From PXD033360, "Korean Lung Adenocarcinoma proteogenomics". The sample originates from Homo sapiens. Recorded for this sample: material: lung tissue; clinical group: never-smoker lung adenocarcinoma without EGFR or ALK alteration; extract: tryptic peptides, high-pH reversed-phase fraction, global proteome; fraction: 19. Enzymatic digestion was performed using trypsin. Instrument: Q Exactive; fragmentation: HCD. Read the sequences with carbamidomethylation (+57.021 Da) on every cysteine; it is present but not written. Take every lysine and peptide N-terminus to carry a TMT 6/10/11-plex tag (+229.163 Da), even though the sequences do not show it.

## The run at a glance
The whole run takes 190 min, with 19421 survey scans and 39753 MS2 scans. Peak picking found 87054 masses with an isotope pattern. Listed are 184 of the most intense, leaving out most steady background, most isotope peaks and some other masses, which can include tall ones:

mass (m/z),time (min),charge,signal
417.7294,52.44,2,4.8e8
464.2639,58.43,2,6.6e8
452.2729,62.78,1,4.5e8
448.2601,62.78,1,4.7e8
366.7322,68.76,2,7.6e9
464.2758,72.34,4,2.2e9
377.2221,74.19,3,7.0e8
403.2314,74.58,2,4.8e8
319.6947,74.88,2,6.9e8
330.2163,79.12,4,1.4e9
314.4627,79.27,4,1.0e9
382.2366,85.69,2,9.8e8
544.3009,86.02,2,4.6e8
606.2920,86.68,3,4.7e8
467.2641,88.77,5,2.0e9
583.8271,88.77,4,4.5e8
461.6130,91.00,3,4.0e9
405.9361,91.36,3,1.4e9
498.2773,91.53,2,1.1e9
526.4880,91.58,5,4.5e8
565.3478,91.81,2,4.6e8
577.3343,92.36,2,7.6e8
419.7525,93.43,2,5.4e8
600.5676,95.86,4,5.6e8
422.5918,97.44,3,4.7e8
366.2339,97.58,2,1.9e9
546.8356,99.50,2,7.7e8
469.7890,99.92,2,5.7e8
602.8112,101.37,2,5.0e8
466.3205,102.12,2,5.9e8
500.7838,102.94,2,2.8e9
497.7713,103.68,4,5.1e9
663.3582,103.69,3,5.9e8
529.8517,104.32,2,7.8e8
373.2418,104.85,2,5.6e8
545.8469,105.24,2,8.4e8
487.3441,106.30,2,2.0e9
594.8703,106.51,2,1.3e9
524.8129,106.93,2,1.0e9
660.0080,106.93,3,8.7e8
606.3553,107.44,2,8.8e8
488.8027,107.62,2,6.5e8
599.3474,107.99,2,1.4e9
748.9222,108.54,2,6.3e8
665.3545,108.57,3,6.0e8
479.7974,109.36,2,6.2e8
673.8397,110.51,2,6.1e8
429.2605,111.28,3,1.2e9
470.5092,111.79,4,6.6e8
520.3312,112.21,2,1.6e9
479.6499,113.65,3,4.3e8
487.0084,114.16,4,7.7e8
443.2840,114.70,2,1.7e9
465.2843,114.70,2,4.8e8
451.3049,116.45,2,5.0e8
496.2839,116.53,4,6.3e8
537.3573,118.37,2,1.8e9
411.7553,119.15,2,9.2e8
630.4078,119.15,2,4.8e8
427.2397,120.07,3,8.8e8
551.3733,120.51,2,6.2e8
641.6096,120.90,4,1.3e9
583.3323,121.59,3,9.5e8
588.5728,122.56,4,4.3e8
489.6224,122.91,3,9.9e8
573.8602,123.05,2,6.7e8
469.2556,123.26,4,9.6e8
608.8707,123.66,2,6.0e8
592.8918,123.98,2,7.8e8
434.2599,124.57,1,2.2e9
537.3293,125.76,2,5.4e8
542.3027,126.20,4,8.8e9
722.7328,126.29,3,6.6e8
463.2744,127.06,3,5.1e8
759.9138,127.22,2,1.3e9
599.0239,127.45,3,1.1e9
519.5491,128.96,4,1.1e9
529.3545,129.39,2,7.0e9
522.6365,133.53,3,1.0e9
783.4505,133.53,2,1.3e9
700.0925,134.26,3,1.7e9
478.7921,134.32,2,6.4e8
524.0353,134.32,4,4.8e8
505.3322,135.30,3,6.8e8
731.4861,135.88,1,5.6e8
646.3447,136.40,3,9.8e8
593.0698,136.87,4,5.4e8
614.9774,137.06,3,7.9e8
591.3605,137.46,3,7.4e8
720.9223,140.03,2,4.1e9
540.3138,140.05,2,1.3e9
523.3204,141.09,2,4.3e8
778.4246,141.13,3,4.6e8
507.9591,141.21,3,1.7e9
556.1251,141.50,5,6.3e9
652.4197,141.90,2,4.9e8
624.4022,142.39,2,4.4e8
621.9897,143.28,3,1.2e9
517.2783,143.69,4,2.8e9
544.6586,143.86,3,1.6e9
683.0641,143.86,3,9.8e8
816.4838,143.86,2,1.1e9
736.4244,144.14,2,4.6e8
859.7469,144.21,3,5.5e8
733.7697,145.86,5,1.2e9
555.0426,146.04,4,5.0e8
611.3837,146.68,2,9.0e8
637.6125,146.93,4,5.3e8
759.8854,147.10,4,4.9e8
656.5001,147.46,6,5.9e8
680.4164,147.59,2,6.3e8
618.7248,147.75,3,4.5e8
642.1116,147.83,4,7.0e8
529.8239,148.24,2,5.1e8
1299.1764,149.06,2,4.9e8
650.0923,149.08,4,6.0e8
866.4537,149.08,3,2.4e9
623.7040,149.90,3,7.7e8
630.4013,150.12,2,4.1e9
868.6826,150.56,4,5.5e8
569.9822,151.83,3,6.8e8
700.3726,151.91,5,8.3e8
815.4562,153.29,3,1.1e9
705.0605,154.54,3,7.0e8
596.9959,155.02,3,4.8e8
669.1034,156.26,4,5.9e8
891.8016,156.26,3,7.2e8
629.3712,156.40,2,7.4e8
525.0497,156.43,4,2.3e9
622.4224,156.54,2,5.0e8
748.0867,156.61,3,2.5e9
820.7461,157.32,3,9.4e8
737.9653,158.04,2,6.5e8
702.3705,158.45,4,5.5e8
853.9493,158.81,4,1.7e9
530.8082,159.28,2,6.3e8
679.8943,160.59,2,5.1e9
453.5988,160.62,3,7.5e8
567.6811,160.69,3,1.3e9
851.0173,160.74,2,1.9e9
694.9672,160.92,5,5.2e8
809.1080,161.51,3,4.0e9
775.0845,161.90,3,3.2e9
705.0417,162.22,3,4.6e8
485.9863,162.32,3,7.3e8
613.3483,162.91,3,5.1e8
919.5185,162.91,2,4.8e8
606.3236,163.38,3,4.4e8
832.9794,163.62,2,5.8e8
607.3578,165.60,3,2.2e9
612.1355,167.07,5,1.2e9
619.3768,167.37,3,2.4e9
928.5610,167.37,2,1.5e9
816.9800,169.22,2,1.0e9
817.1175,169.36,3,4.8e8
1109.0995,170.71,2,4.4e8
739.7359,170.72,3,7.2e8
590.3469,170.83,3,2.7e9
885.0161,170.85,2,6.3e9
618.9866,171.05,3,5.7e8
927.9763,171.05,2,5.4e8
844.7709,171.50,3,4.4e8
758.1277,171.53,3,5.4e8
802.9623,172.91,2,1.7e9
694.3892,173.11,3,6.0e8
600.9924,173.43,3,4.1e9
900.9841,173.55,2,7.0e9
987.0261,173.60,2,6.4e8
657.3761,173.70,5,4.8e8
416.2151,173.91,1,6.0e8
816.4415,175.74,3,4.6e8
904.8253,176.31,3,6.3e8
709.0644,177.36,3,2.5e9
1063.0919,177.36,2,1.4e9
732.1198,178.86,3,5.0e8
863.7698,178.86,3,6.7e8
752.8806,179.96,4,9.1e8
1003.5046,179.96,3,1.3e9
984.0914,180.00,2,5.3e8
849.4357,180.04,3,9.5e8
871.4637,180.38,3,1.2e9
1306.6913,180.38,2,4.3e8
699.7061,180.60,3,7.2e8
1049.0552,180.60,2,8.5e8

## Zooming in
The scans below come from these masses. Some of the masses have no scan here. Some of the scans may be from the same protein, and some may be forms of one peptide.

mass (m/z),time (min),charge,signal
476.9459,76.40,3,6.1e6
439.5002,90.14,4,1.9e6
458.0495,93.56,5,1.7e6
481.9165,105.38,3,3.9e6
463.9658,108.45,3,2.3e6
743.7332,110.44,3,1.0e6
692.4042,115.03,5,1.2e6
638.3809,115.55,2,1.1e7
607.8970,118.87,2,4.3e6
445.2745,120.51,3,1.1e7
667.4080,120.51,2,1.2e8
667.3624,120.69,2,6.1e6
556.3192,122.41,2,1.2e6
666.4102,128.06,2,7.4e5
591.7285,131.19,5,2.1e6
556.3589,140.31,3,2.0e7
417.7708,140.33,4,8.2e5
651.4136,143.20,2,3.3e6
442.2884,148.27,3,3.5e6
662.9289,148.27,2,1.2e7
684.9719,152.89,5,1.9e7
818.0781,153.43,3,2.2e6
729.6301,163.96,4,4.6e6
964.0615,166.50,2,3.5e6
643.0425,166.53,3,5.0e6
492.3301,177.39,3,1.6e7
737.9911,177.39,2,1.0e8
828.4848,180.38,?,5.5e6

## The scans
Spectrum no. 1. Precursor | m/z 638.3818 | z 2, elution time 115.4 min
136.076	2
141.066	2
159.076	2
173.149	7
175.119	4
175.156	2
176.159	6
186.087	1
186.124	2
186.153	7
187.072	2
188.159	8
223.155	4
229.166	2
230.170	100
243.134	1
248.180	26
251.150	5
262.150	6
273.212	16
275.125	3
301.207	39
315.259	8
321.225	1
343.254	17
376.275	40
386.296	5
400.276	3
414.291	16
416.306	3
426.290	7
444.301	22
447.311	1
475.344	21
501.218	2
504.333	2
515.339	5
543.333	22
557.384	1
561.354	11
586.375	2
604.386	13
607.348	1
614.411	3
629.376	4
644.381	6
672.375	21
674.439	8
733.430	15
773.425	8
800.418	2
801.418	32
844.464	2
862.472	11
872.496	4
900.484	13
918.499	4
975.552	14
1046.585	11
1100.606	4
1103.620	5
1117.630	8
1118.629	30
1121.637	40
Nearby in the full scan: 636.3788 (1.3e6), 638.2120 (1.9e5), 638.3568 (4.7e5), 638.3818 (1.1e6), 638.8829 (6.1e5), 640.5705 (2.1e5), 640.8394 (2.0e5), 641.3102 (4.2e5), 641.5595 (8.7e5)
Peptide call: ALEEEVK (99%)
From: Rho GTPase-activating protein 25 (ARHGAP25, P42331)
Fragment ions: 230.17: cleaved tag | 243.13: LE internal | 273.21: a1 | 301.21: b1 | 376.28: y1 | 386.30: a2 | 414.29: b2 | 475.34: y2 | 501.22: LEEE internal | 515.34: a3 | 543.33: b3 | 586.38: y3-H2O | 604.39: y3 | 629.38: prec-H2O^2 | 644.38: a4 | 672.38: b4 | 733.43: y4 | 773.43: a5 | 801.42: b5 | 844.46: y5-H2O | 862.47: y5 | 872.50: a6 | 900.48: b6 | 975.55: y6

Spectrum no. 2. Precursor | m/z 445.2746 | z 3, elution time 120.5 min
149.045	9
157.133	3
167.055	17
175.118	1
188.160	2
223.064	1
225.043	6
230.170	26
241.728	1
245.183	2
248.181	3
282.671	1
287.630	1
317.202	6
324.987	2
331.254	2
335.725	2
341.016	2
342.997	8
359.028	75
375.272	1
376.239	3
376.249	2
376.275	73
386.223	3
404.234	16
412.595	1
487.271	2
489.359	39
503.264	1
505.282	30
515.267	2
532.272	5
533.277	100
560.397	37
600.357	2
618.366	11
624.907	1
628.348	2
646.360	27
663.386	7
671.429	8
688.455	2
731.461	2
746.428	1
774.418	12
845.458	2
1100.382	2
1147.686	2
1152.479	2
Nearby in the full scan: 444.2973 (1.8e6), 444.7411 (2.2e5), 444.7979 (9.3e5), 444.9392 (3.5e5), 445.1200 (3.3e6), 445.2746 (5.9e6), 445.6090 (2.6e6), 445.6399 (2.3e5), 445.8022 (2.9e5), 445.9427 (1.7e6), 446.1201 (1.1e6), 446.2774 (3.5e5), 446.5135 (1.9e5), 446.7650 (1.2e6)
Peptide call: SSELQAIK (99%)
From: RNA-binding protein Raly (RALY, Q9UKM9)
Fragment ions: 230.17: cleaved tag | 245.18: y2^2 | 317.20: b1 | 376.24: a2 | 376.28: y1 | 386.22: b2-H2O | 404.23: b2 | 489.36: y2 | 505.28: a3 | 515.27: b3-H2O | 533.28: b3 | 560.40: y3 | 618.37: a4 | 628.35: b4-H2O | 646.36: b4 | 671.43: y4-NH3 | 688.46: y4 | 746.43: a5 | 774.42: b5 | 845.46: b6

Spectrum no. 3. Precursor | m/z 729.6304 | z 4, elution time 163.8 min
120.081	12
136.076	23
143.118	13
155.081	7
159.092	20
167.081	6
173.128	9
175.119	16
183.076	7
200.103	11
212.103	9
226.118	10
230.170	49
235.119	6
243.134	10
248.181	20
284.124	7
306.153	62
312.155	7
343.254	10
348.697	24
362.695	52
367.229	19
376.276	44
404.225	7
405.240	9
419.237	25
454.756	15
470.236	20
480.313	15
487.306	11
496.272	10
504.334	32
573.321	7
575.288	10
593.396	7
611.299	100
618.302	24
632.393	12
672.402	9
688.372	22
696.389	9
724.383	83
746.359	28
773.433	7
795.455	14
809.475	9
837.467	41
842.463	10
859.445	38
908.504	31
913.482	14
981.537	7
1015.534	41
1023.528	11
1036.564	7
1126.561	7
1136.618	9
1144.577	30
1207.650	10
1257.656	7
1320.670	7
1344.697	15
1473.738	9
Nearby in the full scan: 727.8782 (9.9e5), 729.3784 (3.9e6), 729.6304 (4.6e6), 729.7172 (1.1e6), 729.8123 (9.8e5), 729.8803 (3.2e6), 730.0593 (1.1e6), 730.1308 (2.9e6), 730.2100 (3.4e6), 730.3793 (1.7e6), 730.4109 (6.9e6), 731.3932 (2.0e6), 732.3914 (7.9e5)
Peptide call: HEDLLAQATGIESLEGVLQM(+15.99)MQTR (50%); or HEDLLAQATGIESLEGVLQMM(+15.99)QTR (40%)
These differ only in where the modification sits.
From: Conserved oligomeric Golgi complex subunit 5 (COG5, Q9UP83)
Fragment ions (top candidate): 175.12: y1 | 200.10: AQ internal | 230.17: cleaved tag | 243.13: IE internal | 306.15: b3^2 | 362.70: b4^2 | 367.23: b1 | 404.23: y3 | 419.24: b5^2 | 454.76: b6^2 | 496.27: b2 | 611.30: b3 | 618.30: y5-CH4SO | 696.39: a4 | 724.38: b4 | 746.36: y6-CH4SO | 809.48: a5 | 837.47: b5 | 859.45: y7-CH4SO | 908.50: b6 | 1015.53: y9-CH4SO | 1036.56: b7 | 1144.58: y21-NH3^2 | 1257.66: y11-CH4SO | 1320.67: b22^2 | 1344.70: y12-CH4SO | 1473.74: y13-CH4SO

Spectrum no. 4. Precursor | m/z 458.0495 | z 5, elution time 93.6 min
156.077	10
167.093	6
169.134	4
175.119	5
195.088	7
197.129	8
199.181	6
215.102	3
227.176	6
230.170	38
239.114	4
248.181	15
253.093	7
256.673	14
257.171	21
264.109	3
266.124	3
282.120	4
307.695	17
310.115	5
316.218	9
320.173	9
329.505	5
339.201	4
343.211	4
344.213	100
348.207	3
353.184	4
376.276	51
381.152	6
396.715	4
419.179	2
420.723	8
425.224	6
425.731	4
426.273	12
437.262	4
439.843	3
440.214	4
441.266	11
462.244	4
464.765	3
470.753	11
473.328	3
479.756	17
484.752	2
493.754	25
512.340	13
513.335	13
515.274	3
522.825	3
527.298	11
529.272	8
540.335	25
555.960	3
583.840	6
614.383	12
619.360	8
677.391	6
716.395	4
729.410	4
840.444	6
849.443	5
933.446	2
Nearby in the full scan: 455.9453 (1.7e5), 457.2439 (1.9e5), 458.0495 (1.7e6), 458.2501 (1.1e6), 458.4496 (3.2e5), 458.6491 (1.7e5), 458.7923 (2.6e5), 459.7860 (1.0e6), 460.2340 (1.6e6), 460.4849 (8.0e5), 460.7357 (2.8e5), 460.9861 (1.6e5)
Peptide call: NPVHNGHALLM(+15.99)QDTHK (99%)
From: Bifunctional 3'-phosphoadenosine 5'-phosphosulfate synthase 1 (PAPSS1, O43252)
Fragment ions: 167.09: GH-CO internal | 169.13: PV-CO internal | 195.09: GH internal | 197.13: PV internal | 199.18: LL-CO internal | 227.18: LL internal | 230.17: cleaved tag | 239.11: TH internal | 257.17: y2^2 | 266.12: GHA internal | 307.70: y3^2 | 316.22: a1 | 339.20: b4^2 | 344.21: b1 | 376.28: y1 | 420.72: y5-NH3^2 | 441.27: b2 | 484.75: b7-NH3^2 | 493.75: y6-H2O^2 | 512.34: a3 | 513.34: y2 | 540.34: b3 | 614.38: y3 | 677.39: b4 | 729.41: y4 | 840.44: y5-NH3

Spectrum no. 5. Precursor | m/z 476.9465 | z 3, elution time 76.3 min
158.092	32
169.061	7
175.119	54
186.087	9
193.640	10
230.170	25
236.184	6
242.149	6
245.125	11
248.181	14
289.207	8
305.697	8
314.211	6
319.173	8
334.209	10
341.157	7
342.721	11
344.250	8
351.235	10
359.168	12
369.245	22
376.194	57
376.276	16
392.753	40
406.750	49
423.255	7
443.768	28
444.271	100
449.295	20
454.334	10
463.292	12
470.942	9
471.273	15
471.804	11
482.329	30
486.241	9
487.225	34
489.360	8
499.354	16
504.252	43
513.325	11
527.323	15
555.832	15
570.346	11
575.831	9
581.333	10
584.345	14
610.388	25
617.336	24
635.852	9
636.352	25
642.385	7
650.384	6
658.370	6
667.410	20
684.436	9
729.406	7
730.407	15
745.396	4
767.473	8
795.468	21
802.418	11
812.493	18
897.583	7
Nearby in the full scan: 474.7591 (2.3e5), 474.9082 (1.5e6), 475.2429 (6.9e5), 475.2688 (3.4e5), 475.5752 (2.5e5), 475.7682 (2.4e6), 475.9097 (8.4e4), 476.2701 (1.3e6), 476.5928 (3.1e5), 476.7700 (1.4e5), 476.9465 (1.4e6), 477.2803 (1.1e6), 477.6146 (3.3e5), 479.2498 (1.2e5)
Peptide call: RLQGQLQGGSR (99%)
From: Conserved oligomeric Golgi complex subunit 5 (COG5, Q9UP83)
Fragment ions: 158.09: y1-NH3 | 175.12: y1 | 186.09: QG internal | 193.64: b1^2 | 230.17: cleaved tag | 242.15: LQ internal | 245.13: y2-NH3 | 305.70: b3-NH3^2 | 314.21: b3^2 | 319.17: y3 | 334.21: b4-NH3^2 | 342.72: b4^2 | 359.17: y4-NH3 | 376.19: y4 | 406.75: b5^2 | 463.29: b6^2 | 470.94: prec-H2O^3 | 471.27: prec-NH3^3 | 482.33: b2-NH3 | 486.24: y5-H2O | 487.23: y5-NH3 | 499.35: b2 | 504.25: y5 | 527.32: b7^2 | 555.83: b8^2 | 575.83: b9-NH3^2 | 584.35: b9^2 | 610.39: b3-NH3 | 617.34: y6 | 667.41: b4-NH3 | 684.44: b4 | 745.40: y7 | 795.47: b5-NH3 | 802.42: y8 | 812.49: b5

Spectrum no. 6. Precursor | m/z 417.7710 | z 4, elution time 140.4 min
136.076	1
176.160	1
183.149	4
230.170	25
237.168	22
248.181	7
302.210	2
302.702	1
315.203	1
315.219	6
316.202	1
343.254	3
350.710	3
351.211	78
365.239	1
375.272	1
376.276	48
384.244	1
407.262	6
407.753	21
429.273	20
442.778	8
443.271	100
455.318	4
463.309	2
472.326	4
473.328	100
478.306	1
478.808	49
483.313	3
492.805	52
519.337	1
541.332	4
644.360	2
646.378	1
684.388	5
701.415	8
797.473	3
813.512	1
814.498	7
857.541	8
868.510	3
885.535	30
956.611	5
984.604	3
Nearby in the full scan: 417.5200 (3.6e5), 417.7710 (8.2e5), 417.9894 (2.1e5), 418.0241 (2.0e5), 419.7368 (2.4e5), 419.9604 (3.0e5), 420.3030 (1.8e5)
Peptide call: LRSDIAVPIPK picked at isotope +1 (99%)
From: Quinone oxidoreductase (CRYZ, Q08257)
Fragment ions: 230.17: cleaved tag | 237.17: y2^2 | 343.25: b1 | 351.21: b4^2 | 376.28: y1 | 407.26: VPIP internal | 407.75: b5^2 | 443.27: b6^2 | 455.32: y2-H2O | 473.33: y2 | 492.81: b7^2 | 541.33: b8^2 | 684.39: b4-NH3 | 701.42: b4 | 797.47: b5-NH3 | 814.50: b5 | 857.54: a6 | 868.51: b6-NH3 | 885.54: b6 | 956.61: a7 | 984.60: b7

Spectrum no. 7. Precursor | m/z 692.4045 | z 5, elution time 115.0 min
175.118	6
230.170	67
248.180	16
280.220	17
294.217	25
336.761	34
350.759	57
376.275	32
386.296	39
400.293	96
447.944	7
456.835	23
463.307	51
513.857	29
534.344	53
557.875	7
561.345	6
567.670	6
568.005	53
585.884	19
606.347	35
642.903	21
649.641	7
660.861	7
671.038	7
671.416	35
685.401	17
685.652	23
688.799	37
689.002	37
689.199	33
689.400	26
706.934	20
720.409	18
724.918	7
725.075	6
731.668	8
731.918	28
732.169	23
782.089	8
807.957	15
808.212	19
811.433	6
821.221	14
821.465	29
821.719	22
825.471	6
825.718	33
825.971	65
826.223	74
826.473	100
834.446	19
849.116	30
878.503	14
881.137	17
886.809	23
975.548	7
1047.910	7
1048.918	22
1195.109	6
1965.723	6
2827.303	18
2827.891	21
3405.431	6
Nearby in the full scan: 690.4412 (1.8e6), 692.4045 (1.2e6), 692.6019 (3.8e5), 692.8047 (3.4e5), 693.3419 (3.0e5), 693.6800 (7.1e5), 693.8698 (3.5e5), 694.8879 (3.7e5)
Peptide call: KLVINSGNGAVEDRKPSGLNGEASK picked at isotope +1 (98%)
From: CD44 antigen (CD44, P16070)
Fragment ions: 230.17: cleaved tag | 294.22: b1^2 | 350.76: b2^2 | 376.28: y1 | 400.29: b3^2 | 456.84: b4^2 | 463.31: y2 | 513.86: b5^2 | 534.34: y3 | 568.01: y12^3 | 585.88: b7^2 | 606.35: y13^3 | 642.90: b8^2 | 671.42: b9^2 | 688.80: prec-NH3^5 | 689.00: prec-NH3^5 iso1 | 689.20: prec-NH3^5 iso2 | 689.40: prec-NH3^5 iso3 | 706.93: b10^2 | 720.41: y5 | 725.08: y17^3 | 782.09: y19^3 | 834.45: y6 | 849.12: y21^3 | 878.50: b13^2 | 886.81: y22^3

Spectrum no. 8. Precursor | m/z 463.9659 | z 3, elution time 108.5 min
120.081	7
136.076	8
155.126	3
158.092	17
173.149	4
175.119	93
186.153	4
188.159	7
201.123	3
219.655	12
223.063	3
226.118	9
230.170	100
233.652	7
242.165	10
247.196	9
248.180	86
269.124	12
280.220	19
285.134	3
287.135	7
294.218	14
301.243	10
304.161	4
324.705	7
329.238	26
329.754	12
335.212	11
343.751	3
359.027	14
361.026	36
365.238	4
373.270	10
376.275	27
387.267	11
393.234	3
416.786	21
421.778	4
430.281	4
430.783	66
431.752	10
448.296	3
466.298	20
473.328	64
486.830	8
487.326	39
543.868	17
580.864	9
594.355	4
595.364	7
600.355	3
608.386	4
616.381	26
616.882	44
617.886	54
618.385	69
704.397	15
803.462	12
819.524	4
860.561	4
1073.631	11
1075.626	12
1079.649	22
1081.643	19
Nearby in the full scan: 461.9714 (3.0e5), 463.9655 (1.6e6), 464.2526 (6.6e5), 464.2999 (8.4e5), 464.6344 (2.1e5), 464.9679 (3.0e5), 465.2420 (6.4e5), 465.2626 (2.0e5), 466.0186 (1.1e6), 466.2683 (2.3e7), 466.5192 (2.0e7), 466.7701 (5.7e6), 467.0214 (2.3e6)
Peptide call: KVSSLIER (99%)
From: Protein disulfide-isomerase A5 (PDIA5, Q14554)
Fragment ions: 158.09: y1-NH3 | 175.12: y1 | 230.17: cleaved tag | 287.14: y2-NH3 | 294.22: b1^2 | 304.16: y2 | 343.75: b2^2 | 387.27: b3^2 | 421.78: b4-H2O^2 | 430.78: b4^2 | 487.33: b5^2 | 543.87: b6^2 | 608.39: b7^2 | 704.40: y6 | 803.46: y7 | 860.56: b4

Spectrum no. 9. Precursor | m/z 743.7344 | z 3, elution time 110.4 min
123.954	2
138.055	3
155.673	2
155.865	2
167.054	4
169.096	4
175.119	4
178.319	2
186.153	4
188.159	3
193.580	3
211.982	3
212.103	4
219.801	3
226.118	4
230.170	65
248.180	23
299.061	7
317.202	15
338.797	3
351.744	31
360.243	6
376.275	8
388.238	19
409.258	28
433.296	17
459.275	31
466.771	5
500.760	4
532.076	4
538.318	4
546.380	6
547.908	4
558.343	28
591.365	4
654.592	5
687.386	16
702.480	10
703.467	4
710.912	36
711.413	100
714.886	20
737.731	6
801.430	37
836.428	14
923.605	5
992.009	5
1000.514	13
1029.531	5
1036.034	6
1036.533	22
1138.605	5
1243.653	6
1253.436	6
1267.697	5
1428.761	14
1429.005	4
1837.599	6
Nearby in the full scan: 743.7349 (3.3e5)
Peptide call: SAAVENPAAQEDDRLGK (99%)
From: Zinc finger protein 618 (ZNF618, Q5T7W0)
Fragment ions: 169.10: PA internal | 212.10: NP internal | 230.17: cleaved tag | 317.20: b1 | 351.74: y4^2 | 360.24: a2 | 376.28: y1 | 388.24: b2 | 409.26: y5^2 | 433.30: y2 | 459.28: b3 | 466.77: y6^2 | 546.38: y3 | 558.34: b4 | 687.39: b5 | 702.48: y4 | 714.89: y11^2 | 737.73: prec-H2O^3 | 801.43: b6 | 836.43: y13^2 | 1243.65: y9-NH3 | 1428.76: y11

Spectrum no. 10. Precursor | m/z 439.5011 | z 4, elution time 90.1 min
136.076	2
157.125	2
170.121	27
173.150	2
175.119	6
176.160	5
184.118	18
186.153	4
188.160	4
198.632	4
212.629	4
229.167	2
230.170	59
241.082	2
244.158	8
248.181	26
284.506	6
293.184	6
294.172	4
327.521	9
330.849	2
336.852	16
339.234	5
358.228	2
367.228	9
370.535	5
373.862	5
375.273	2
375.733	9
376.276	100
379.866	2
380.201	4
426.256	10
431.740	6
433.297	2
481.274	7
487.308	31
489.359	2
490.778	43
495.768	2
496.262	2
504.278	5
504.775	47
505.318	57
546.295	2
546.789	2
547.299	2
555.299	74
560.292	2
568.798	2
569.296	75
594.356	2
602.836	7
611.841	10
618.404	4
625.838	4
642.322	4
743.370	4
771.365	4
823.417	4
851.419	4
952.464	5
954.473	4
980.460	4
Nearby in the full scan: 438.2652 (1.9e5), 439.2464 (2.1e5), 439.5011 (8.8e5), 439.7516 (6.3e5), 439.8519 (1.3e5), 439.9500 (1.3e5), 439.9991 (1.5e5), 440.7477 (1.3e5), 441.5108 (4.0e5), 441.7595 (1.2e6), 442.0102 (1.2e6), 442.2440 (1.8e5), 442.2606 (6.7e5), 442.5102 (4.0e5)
Peptide call: HGGLREEELEK (99%)
From: Partitioning defective 3 homolog B (PARD3B, Q8TEW8)
Fragment ions: 184.12: b1^2 | 212.63: b2^2 | 230.17: cleaved tag | 244.16: y2-H2O^2 | 336.85: b7^3 | 339.23: a1 | 367.23: b1 | 375.73: b5^2 | 376.28: y1 | 379.87: b8^3 | 431.74: b6-NH3^2 | 481.27: b3 | 487.31: y2-H2O | 495.77: b7-H2O^2 | 496.26: b7-NH3^2 | 504.78: b7^2 | 505.32: y2 | 560.29: b8-H2O^2 | 569.30: b8^2 | 594.36: b4 | 618.40: y3 | 625.84: b9^2

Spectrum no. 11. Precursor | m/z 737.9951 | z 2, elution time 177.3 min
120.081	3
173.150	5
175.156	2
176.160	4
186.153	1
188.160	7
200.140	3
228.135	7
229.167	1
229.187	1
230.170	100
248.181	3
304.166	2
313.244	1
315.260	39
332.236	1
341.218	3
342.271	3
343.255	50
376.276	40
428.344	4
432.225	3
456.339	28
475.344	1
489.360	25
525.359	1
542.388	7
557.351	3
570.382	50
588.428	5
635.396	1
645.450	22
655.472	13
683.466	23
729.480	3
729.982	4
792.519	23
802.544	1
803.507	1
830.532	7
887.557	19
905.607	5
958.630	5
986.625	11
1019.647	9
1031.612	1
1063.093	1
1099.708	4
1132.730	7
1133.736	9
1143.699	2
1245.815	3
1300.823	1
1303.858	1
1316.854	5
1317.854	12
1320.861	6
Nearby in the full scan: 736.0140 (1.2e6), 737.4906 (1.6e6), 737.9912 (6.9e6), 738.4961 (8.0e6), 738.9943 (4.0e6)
Peptide call: ILNIFGVIK (99%)
From: Transferrin receptor protein 1 (TFRC, P02786)
Fragment ions: 120.08: imm. F | 200.14: LN-CO internal | 228.14: LN internal | 230.17: cleaved tag | 304.17: FGV internal | 315.26: a1 | 341.22: LNI internal | 343.26: b1 | 376.28: y1 | 428.34: a2 | 432.23: NIFG internal | 456.34: b2 | 489.36: y2 | 542.39: a3 | 570.38: b3 | 588.43: y3 | 645.45: y4 | 655.47: a4 | 683.47: b4 | 729.48: prec-NH3^2 | 729.98: prec-NH3^2 iso1 | 792.52: y5 | 802.54: a5 | 830.53: b5 | 887.56: b6 | 905.61: y6 | 958.63: a7 | 986.63: b7 | 1019.65: y7 | 1099.71: b8 | 1132.73: y8 | 1133.74: y8 iso1

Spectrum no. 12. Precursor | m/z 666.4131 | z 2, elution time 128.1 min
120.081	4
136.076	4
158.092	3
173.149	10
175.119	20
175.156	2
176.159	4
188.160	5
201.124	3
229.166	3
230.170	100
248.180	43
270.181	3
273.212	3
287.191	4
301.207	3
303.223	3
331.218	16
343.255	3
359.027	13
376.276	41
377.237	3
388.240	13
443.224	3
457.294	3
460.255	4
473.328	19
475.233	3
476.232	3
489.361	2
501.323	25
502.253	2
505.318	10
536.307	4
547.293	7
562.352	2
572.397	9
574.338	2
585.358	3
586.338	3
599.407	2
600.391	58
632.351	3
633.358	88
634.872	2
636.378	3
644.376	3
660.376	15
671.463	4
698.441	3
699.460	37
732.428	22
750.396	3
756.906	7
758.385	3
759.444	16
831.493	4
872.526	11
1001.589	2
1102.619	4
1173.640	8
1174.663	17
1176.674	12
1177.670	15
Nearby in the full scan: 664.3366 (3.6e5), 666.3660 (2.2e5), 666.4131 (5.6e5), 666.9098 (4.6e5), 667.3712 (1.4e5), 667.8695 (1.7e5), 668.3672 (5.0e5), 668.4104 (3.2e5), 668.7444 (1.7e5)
Peptide call: TGIVVPCK (90%)
From: Partitioning defective 3 homolog B (PARD3B, Q8TEW8)
Fragment ions: 230.17: cleaved tag | 270.18: GIV internal | 303.22: a1 | 331.22: b1 | 376.28: y1 | 388.24: b2 | 473.33: a3 | 501.32: b3 | 536.31: y2 | 572.40: a4 | 600.39: b4 | 633.36: y3 | 671.46: a5 | 699.46: b5 | 732.43: y4 | 831.49: y5

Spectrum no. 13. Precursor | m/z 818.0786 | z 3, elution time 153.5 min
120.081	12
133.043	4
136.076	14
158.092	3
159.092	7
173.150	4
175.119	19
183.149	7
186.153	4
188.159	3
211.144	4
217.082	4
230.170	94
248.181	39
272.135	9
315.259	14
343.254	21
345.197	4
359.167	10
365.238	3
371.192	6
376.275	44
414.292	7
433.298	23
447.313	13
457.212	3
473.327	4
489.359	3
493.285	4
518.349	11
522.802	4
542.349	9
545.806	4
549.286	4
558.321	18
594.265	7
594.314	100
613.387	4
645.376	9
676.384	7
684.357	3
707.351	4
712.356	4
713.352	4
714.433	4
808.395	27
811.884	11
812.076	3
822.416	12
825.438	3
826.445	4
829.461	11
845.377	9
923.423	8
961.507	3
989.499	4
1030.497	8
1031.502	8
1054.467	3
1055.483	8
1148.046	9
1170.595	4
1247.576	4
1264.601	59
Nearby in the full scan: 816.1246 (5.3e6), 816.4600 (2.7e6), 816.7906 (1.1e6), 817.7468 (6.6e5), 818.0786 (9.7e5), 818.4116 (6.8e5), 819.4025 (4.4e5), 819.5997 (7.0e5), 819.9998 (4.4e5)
Peptide call: IAQATDRSDPLMDTLSSMNR picked at isotope +1 (99%)
From: Putative E3 ubiquitin-protein ligase UBR7 (UBR7, Q8N806)
Fragment ions: 158.09: y1-NH3 | 175.12: y1 | 183.15: PL-CO internal | 211.14: PL internal | 217.08: TD internal | 230.17: cleaved tag | 272.14: y2-NH3 | 315.26: a1 | 343.25: b1 | 359.17: DRS internal | 414.29: b2 | 457.21: DPLM internal | 493.29: b7^2 | 542.35: b3 | 594.27: y5 | 594.31: b9^2 | 613.39: b4 | 707.35: y6 | 714.43: b5 | 808.40: y7 | 811.88: y14^2 | 822.42: b13^2 | 829.46: b6 | 923.42: y8 | 1054.47: y9 | 1170.60: b9-NH3 | 1247.58: y11-NH3 | 1264.60: y11

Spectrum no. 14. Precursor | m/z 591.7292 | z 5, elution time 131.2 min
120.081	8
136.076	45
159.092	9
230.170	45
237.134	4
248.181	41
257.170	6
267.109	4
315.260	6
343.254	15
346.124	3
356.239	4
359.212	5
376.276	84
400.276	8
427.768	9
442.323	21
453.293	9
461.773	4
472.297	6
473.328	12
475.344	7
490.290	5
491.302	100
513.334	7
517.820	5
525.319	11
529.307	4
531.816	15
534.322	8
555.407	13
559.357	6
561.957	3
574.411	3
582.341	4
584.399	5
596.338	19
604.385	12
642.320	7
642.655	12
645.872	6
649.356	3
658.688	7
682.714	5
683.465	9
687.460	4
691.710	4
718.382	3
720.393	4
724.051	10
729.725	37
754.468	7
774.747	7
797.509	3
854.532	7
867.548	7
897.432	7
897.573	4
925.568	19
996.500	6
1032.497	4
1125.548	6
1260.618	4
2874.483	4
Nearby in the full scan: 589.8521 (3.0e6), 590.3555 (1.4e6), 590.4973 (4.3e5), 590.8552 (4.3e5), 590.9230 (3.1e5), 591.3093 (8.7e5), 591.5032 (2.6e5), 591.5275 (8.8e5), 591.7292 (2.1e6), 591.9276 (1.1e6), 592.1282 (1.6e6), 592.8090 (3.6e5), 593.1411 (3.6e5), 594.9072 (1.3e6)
Peptide call: IVLQNGAHEVFNHREVNYIDK picked at isotope +1 (98%)
From: Quinone oxidoreductase (CRYZ, Q08257)
Fragment ions: 120.08: imm. F | 136.08: imm. Y | 230.17: cleaved tag | 267.11: HE internal | 315.26: a1 | 343.25: b1 | 376.28: y1 | 442.32: b2 | 491.30: y2 | 531.82: b8^2 | 555.41: b3 | 596.34: b9^2 | 604.39: y3 | 645.87: b10^2 | 658.69: b15^3 | 683.47: b4 | 691.71: b16^3 | 729.73: b17^3 | 797.51: b5 | 854.53: b6 | 897.57: a7 | 925.57: b7

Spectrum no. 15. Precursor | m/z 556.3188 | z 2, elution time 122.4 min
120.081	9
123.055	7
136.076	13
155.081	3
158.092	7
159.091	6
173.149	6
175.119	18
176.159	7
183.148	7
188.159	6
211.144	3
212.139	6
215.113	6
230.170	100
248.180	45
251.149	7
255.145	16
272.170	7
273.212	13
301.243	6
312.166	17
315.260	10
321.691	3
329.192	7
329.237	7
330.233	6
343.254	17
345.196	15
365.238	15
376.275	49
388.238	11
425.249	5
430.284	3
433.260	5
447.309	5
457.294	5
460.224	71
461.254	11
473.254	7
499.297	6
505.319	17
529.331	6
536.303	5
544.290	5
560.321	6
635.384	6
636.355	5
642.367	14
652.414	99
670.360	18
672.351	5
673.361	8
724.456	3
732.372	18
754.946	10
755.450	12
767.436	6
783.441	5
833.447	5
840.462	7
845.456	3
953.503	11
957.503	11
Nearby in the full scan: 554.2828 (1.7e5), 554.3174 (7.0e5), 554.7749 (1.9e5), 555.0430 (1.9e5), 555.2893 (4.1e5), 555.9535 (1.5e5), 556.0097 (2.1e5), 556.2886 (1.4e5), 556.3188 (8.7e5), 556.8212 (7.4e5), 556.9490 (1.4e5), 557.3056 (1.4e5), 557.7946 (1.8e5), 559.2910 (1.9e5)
Peptide call: DDIPGLPR (45%); or DDIPLGPR (40%); or DDPIGLPR (10%)
Two adjacent residues could be the other way round.
From: Ameloblastin (AMBN, Q9NP70), if the peptide is right
Fragment ions (top candidate): 158.09: y1-NH3 | 175.12: y1 | 230.17: cleaved tag | 255.15: y2-NH3 | 272.17: y2 | 345.20: b1 | 425.25: y4-NH3 | 460.22: b2 | 635.38: y6-NH3 | 642.37: a4 | 652.41: y6 | 670.36: b4 | 767.44: y7 | 840.46: b6

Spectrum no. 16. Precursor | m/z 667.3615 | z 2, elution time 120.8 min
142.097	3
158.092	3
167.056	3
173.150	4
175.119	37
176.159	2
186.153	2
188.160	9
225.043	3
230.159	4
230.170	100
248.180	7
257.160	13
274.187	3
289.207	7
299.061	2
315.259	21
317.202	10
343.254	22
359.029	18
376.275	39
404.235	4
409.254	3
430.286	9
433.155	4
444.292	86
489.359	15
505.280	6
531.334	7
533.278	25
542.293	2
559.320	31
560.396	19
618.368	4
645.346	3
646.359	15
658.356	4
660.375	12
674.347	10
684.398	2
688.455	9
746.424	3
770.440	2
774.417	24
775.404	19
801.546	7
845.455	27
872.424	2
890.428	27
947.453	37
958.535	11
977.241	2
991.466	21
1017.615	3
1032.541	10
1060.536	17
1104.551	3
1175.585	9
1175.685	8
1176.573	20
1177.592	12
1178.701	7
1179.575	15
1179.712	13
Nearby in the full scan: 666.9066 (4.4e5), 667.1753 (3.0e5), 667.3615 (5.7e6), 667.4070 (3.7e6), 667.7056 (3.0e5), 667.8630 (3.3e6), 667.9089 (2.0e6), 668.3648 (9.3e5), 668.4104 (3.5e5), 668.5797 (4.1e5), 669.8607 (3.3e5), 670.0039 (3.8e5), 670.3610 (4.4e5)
Peptide call: ISTEDDGLVR (99%)
From: Putative E3 ubiquitin-protein ligase UBR7 (UBR7, Q8N806)
Fragment ions: 158.09: y1-NH3 | 175.12: y1 | 230.17: cleaved tag | 257.16: y2-NH3 | 274.19: y2 | 315.26: a1 | 343.25: b1 | 430.29: b2 | 433.16: STED internal | 444.29: y4 | 531.33: b3 | 542.29: y5-NH3 | 559.32: y5 | 658.36: prec-H2O^2 | 660.38: b4 | 674.35: y6 | 775.40: b5 | 872.42: b6-H2O | 890.43: b6 | 947.45: b7 | 991.47: y9 | 1032.54: a8 | 1060.54: b8
Probably co-isolated: SSELQAIK (2+, m/z 667.41): 376.28: y1 | 404.24: b2 | 489.36: y2 | 533.28: b3 | 560.40: y3 | 646.36: b4 | 688.46: y4 | 774.42: b5 | 845.46: b6 | 958.54: b7 | 1017.62: y7

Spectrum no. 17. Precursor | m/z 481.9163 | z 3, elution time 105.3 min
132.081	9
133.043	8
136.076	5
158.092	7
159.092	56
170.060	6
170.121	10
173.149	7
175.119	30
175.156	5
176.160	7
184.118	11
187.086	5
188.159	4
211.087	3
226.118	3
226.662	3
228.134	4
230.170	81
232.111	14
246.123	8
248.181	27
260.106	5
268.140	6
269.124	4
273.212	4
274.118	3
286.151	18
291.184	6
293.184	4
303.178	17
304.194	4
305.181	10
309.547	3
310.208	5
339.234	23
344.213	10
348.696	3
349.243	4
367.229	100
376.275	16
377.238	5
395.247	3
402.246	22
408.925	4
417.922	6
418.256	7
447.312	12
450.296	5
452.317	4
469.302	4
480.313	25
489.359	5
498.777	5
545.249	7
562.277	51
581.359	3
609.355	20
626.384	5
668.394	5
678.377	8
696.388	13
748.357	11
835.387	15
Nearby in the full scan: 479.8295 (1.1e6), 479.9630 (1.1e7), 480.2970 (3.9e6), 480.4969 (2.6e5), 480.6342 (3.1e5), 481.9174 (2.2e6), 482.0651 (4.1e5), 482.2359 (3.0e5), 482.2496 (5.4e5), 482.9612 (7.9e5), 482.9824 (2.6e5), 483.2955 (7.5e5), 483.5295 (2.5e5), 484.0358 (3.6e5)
Peptide call: HLESWCVQR (99%)
From: NADH dehydrogenase [ubiquinone] 1 beta subcomplex subunit 9 (NDUFB9, Q9Y6M9)
Fragment ions: 133.04: imm. C(cam) | 158.09: y1-NH3 | 159.09: imm. W | 175.12: y1 | 184.12: b1^2 | 228.13: VQ internal | 230.17: cleaved tag | 232.11: CV-CO internal | 246.12: SW-CO internal | 260.11: CV internal | 274.12: SW internal | 286.15: y2-NH3 | 303.18: y2 | 305.18: b3^2 | 339.23: a1 | 348.70: b4^2 | 367.23: b1 | 402.25: y3 | 452.32: a2 | 480.31: b2 | 545.25: y4-NH3 | 562.28: y4 | 581.36: a3 | 609.36: b3 | 668.39: a4 | 678.38: b4-H2O | 696.39: b4 | 748.36: y5 | 835.39: y6

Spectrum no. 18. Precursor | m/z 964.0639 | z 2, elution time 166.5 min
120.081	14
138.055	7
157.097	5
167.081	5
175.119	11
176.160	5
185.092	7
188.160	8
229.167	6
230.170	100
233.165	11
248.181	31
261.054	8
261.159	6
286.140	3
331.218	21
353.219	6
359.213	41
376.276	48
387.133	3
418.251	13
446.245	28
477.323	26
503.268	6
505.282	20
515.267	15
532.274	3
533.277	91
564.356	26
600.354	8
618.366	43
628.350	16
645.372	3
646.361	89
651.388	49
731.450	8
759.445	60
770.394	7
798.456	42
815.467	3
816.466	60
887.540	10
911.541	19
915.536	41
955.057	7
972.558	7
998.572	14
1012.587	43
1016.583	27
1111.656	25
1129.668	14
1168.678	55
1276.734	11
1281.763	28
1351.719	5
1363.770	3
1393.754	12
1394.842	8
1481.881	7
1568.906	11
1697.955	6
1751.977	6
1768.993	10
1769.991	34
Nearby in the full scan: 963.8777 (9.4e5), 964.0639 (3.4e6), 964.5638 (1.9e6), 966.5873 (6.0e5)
Peptide call: ESSIIGVTLFSSTK (99%)
From: Quinone oxidoreductase (CRYZ, Q08257)
Fragment ions: 120.08: imm. F | 157.10: GV internal | 230.17: cleaved tag | 233.17: LF-CO internal | 261.16: LF internal | 331.22: a1 | 359.21: b1 | 376.28: y1 | 418.25: a2 | 446.25: b2 | 477.32: y2 | 505.28: a3 | 515.27: b3-H2O | 533.28: b3 | 564.36: y3 | 618.37: a4 | 628.35: b4-H2O | 646.36: b4 | 651.39: y4 | 731.45: a5 | 759.45: b5 | 798.46: y5 | 816.47: b6 | 887.54: a7 | 911.54: y6 | 915.54: b7 | 955.06: prec-H2O^2 | 998.57: b8-H2O | 1012.59: y7 | 1016.58: b8 | 1111.66: y8 | 1129.67: b9 | 1168.68: y9 | 1276.73: b10 | 1281.76: y10 | 1363.77: b11 | 1394.84: y11 | 1481.88: y12 | 1568.91: y13

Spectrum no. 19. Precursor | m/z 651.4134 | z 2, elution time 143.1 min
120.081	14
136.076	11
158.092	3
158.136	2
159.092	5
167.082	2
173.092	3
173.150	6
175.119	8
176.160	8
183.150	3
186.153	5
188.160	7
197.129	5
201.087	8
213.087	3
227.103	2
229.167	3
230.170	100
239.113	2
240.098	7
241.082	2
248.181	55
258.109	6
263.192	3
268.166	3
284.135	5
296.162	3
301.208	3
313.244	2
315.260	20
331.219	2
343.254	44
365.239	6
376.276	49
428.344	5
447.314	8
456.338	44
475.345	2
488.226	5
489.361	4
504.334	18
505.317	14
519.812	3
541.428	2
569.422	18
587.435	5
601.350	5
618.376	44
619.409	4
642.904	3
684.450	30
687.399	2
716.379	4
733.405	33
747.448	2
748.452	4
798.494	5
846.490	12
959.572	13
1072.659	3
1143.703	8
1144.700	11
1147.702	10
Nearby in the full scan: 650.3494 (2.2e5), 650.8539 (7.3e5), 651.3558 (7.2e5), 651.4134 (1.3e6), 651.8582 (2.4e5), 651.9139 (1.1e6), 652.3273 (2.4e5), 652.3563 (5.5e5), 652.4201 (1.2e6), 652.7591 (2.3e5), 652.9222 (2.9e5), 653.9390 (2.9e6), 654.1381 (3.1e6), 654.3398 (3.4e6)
Peptide call: LLLN(+0.98)NGAK (99%)
From: Aldo-keto reductase family 1 member B1 (AKR1B1, P15121)
Fragment ions: 230.17: cleaved tag | 315.26: a1 | 343.25: b1 | 376.28: y1 | 428.34: a2 | 447.31: y2 | 456.34: b2 | 504.33: y3 | 541.43: a3 | 569.42: b3 | 601.35: y4-NH3 | 618.38: y4 | 642.90: prec-NH3^2 | 684.45: b4 | 716.38: y5-NH3 | 733.41: y5 | 798.49: b5 | 846.49: y6 | 959.57: y7

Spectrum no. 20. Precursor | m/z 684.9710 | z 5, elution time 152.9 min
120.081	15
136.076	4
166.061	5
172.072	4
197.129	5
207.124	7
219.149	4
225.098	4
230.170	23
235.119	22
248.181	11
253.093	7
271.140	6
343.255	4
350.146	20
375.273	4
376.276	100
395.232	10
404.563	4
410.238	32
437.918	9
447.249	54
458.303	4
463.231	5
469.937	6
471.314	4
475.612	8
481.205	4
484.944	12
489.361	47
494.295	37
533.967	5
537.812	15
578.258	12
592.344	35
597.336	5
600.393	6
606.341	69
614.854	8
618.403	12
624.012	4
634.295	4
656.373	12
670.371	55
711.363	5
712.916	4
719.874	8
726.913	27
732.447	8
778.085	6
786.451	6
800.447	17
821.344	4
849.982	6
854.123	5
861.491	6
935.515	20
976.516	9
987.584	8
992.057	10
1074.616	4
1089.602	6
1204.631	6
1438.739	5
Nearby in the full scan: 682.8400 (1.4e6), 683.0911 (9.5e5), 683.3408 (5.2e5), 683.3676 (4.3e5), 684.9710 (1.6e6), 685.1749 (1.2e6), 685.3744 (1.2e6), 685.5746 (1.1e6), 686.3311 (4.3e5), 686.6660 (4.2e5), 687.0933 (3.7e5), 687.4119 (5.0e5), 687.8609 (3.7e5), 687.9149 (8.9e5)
Peptide call: IIRYPDSHQLFVGNLPHDIDENELK (99%)
From: Ras GTPase-activating protein-binding protein 2 (G3BP2, Q9UN86)
Fragment ions: 120.08: imm. F | 136.08: imm. Y | 172.07: GN internal | 207.12: PH-CO internal | 225.10: SH internal | 230.17: cleaved tag | 235.12: PH internal | 253.09: HD internal | 271.14: VGN internal | 343.26: b1 | 350.15: PHD internal | 376.28: y1 | 404.56: b8^3 | 447.25: b9^3 | 463.23: LPHD internal | 481.21: HDID internal | 484.94: b10^3 | 489.36: y2 | 494.30: b6^2 | 533.97: b11^3 | 537.81: b7^2 | 578.26: PHDID internal | 597.34: b8-H2O^2 | 600.39: y3-H2O | 606.34: b8^2 | 618.40: y3 | 624.01: b14^3 | 670.37: b9^2 | 711.36: y10-NH3^2 | 719.87: y10^2 | 726.91: b10^2 | 732.45: y4 | 778.09: b18^3 | 800.45: b11^2 | 849.98: b12^2 | 854.12: b20^3 | 861.49: y5 | 935.52: b14^2 | 976.52: y6 | 987.58: b6 | 992.06: b15^2 | 1074.62: b7 | 1089.60: y7 | 1204.63: y8 | 1438.74: y10

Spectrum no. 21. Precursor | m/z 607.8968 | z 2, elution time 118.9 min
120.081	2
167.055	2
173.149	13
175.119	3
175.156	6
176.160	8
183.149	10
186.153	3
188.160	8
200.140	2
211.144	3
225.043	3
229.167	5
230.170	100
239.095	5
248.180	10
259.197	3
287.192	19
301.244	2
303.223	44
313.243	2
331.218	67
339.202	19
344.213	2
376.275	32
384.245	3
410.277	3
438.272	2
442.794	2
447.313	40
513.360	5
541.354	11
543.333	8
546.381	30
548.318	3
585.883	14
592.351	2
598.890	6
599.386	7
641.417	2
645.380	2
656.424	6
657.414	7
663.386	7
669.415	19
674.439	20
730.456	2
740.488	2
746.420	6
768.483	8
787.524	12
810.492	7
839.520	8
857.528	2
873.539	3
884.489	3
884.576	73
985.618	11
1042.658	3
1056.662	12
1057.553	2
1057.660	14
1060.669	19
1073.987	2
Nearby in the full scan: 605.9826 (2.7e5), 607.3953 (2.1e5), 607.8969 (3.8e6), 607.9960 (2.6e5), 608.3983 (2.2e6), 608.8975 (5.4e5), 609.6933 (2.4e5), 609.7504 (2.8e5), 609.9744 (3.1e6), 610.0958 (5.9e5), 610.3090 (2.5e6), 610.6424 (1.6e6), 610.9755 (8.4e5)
Peptide call: TPLQVAK (99%)
From: 26S proteasome non-ATPase regulatory subunit 10 (PSMD10, O75832)
Fragment ions: 183.15: PL-CO internal | 211.14: PL internal | 230.17: cleaved tag | 303.22: a1 | 331.22: b1 | 339.20: PLQ internal | 376.28: y1 | 438.27: PLQV internal | 442.79: y6^2 | 447.31: y2 | 513.36: a3 | 541.35: b3 | 546.38: y3 | 598.89: prec-H2O^2 | 599.39: prec-NH3^2 | 641.42: a4 | 657.41: y4-NH3 | 669.42: b4 | 674.44: y4 | 740.49: a5 | 768.48: b5 | 787.52: y5 | 839.52: b6 | 884.58: y6

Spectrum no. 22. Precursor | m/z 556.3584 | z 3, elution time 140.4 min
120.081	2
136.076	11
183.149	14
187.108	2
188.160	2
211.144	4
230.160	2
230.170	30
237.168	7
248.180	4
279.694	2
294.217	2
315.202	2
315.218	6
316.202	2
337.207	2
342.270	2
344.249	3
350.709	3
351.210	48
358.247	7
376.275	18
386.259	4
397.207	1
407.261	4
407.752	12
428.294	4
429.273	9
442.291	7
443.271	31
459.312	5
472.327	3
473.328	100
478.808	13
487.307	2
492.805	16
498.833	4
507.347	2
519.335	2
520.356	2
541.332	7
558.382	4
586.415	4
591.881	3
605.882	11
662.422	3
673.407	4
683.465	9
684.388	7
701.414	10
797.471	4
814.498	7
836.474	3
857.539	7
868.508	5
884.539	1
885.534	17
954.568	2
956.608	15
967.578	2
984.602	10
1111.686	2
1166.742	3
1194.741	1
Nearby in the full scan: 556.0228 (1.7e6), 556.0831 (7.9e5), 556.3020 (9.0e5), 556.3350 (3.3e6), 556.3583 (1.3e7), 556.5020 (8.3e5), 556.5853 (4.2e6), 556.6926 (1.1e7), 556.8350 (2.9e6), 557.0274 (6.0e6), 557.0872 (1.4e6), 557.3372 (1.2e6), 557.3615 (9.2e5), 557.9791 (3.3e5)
Peptide call: LRSDIAVPIPK (99%)
From: Quinone oxidoreductase (CRYZ, Q08257)
Fragment ions: 183.15: PI-CO internal | 211.14: PI internal | 230.17: cleaved tag | 237.17: y2^2 | 351.21: b4^2 | 376.28: y1 | 407.75: b5^2 | 443.27: b6^2 | 473.33: y2 | 492.81: b7^2 | 541.33: b8^2 | 586.42: y3 | 683.47: y4 | 684.39: b4-NH3 | 701.41: b4 | 797.47: b5-NH3 | 814.50: b5 | 857.54: a6 | 868.51: b6-NH3 | 885.53: b6 | 956.61: a7 | 967.58: b7-NH3 | 984.60: b7 | 1166.74: a9 | 1194.74: b9

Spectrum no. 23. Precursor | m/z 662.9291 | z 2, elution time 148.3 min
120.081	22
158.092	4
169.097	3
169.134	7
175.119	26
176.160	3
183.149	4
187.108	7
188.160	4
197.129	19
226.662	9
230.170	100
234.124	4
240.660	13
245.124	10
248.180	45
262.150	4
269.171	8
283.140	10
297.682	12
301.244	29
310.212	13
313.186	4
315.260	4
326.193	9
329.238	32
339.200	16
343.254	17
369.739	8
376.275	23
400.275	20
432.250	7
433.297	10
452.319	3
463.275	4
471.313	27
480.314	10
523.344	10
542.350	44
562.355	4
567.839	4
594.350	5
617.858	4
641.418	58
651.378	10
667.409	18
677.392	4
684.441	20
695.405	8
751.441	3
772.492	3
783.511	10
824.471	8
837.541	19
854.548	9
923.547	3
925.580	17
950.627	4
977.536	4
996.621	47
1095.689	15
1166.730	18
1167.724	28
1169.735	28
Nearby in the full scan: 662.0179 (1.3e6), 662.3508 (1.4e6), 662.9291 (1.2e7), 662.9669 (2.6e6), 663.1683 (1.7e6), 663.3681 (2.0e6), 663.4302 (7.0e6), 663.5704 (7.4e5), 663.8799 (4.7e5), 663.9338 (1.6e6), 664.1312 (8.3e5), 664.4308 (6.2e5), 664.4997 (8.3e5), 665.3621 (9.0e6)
Peptide call: VAAAVPVIISR (99%)
From: Dr1-associated corepressor (DRAP1, Q14919)
Fragment ions: 158.09: y1-NH3 | 169.13: VP-CO internal | 175.12: y1 | 197.13: VP internal | 230.17: cleaved tag | 245.12: y2-NH3 | 262.15: y2 | 301.24: a1 | 310.21: PVI internal | 313.19: AAAV internal | 329.24: b1 | 339.20: AAVP internal | 400.28: b2 | 471.31: b3 | 542.35: b4 | 641.42: b5 | 667.41: y6-NH3 | 684.44: y6 | 783.51: y7 | 837.54: b7 | 854.55: y8 | 925.58: y9 | 950.63: b8 | 996.62: y10

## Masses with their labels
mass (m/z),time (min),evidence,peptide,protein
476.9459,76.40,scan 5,RLQGQLQGGSR,COG5
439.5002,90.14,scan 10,HGGLREEELEK,PARD3B
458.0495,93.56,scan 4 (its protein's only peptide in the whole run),NPVHNGHALLM(+15.99)QDTHK,PAPSS1 (rests on one peptide)
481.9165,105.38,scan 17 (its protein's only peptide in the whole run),HLESWCVQR,NDUFB9 (rests on one peptide)
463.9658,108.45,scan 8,KVSSLIER,PDIA5
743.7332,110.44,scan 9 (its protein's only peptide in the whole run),SAAVENPAAQEDDRLGK,ZNF618 (rests on one peptide)
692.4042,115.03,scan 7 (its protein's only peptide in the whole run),KLVINSGNGAVEDRKPSGLNGEASK picked at isotope +1,CD44 (rests on one peptide)
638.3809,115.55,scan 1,ALEEEVK,ARHGAP25
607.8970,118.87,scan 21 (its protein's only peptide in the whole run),TPLQVAK,PSMD10 (rests on one peptide)
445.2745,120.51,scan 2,SSELQAIK,RALY
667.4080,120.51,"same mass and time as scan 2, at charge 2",SSELQAIK,RALY
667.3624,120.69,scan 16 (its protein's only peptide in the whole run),ISTEDDGLVR,UBR7 (rests on one peptide)
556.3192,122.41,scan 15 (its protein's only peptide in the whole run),DDIPGLPR (only a guess),"AMBN, if the peptide is right (rests on one peptide)"
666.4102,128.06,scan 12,TGIVVPCK,PARD3B
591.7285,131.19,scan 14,IVLQNGAHEVFNHREVNYIDK picked at isotope +1,CRYZ
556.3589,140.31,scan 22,LRSDIAVPIPK,CRYZ
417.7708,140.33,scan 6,LRSDIAVPIPK picked at isotope +1,CRYZ
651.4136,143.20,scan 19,LLLN(+0.98)NGAK,AKR1B1
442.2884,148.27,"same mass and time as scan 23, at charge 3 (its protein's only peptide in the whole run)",VAAAVPVIISR,DRAP1 (rests on one peptide)
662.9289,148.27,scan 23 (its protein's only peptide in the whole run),VAAAVPVIISR,DRAP1 (rests on one peptide)
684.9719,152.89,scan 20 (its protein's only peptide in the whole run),IIRYPDSHQLFVGNLPHDIDENELK,G3BP2 (rests on one peptide)
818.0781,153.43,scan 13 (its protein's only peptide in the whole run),IAQATDRSDPLMDTLSSMNR picked at isotope +1,UBR7 (rests on one peptide)
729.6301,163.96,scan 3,HEDLLAQATGIESLEGVLQM(+15.99)MQTR (site uncertain),COG5
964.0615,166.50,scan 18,ESSIIGVTLFSSTK,CRYZ
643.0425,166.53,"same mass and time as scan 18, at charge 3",ESSIIGVTLFSSTK,CRYZ
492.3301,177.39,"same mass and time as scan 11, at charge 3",ILNIFGVIK,TFRC
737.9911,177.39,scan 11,ILNIFGVIK,TFRC
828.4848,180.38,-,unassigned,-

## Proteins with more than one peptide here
- Scans 3 and 5: 2 peptides of Conserved oligomeric Golgi complex subunit 5 (COG5, Q9UP83). These scans cover residues 114-137 and 188-198 of its 860 residues.
- Scans 6, 14, 18 and 22: 3 peptides of Quinone oxidoreductase (CRYZ, Q08257). These scans cover residues 24-34, 188-208 and 263-276 of its 329 residues.
- Scans 10 and 12: 2 peptides of Partitioning defective 3 homolog B (PARD3B, Q8TEW8). These scans cover residues 10-17 and 897-907 of its 1205 residues.
- Scans 13 and 16: 2 peptides of Putative E3 ubiquitin-protein ligase UBR7 (UBR7, Q8N806). These scans cover residues 204-213 and 347-366 of its 425 residues.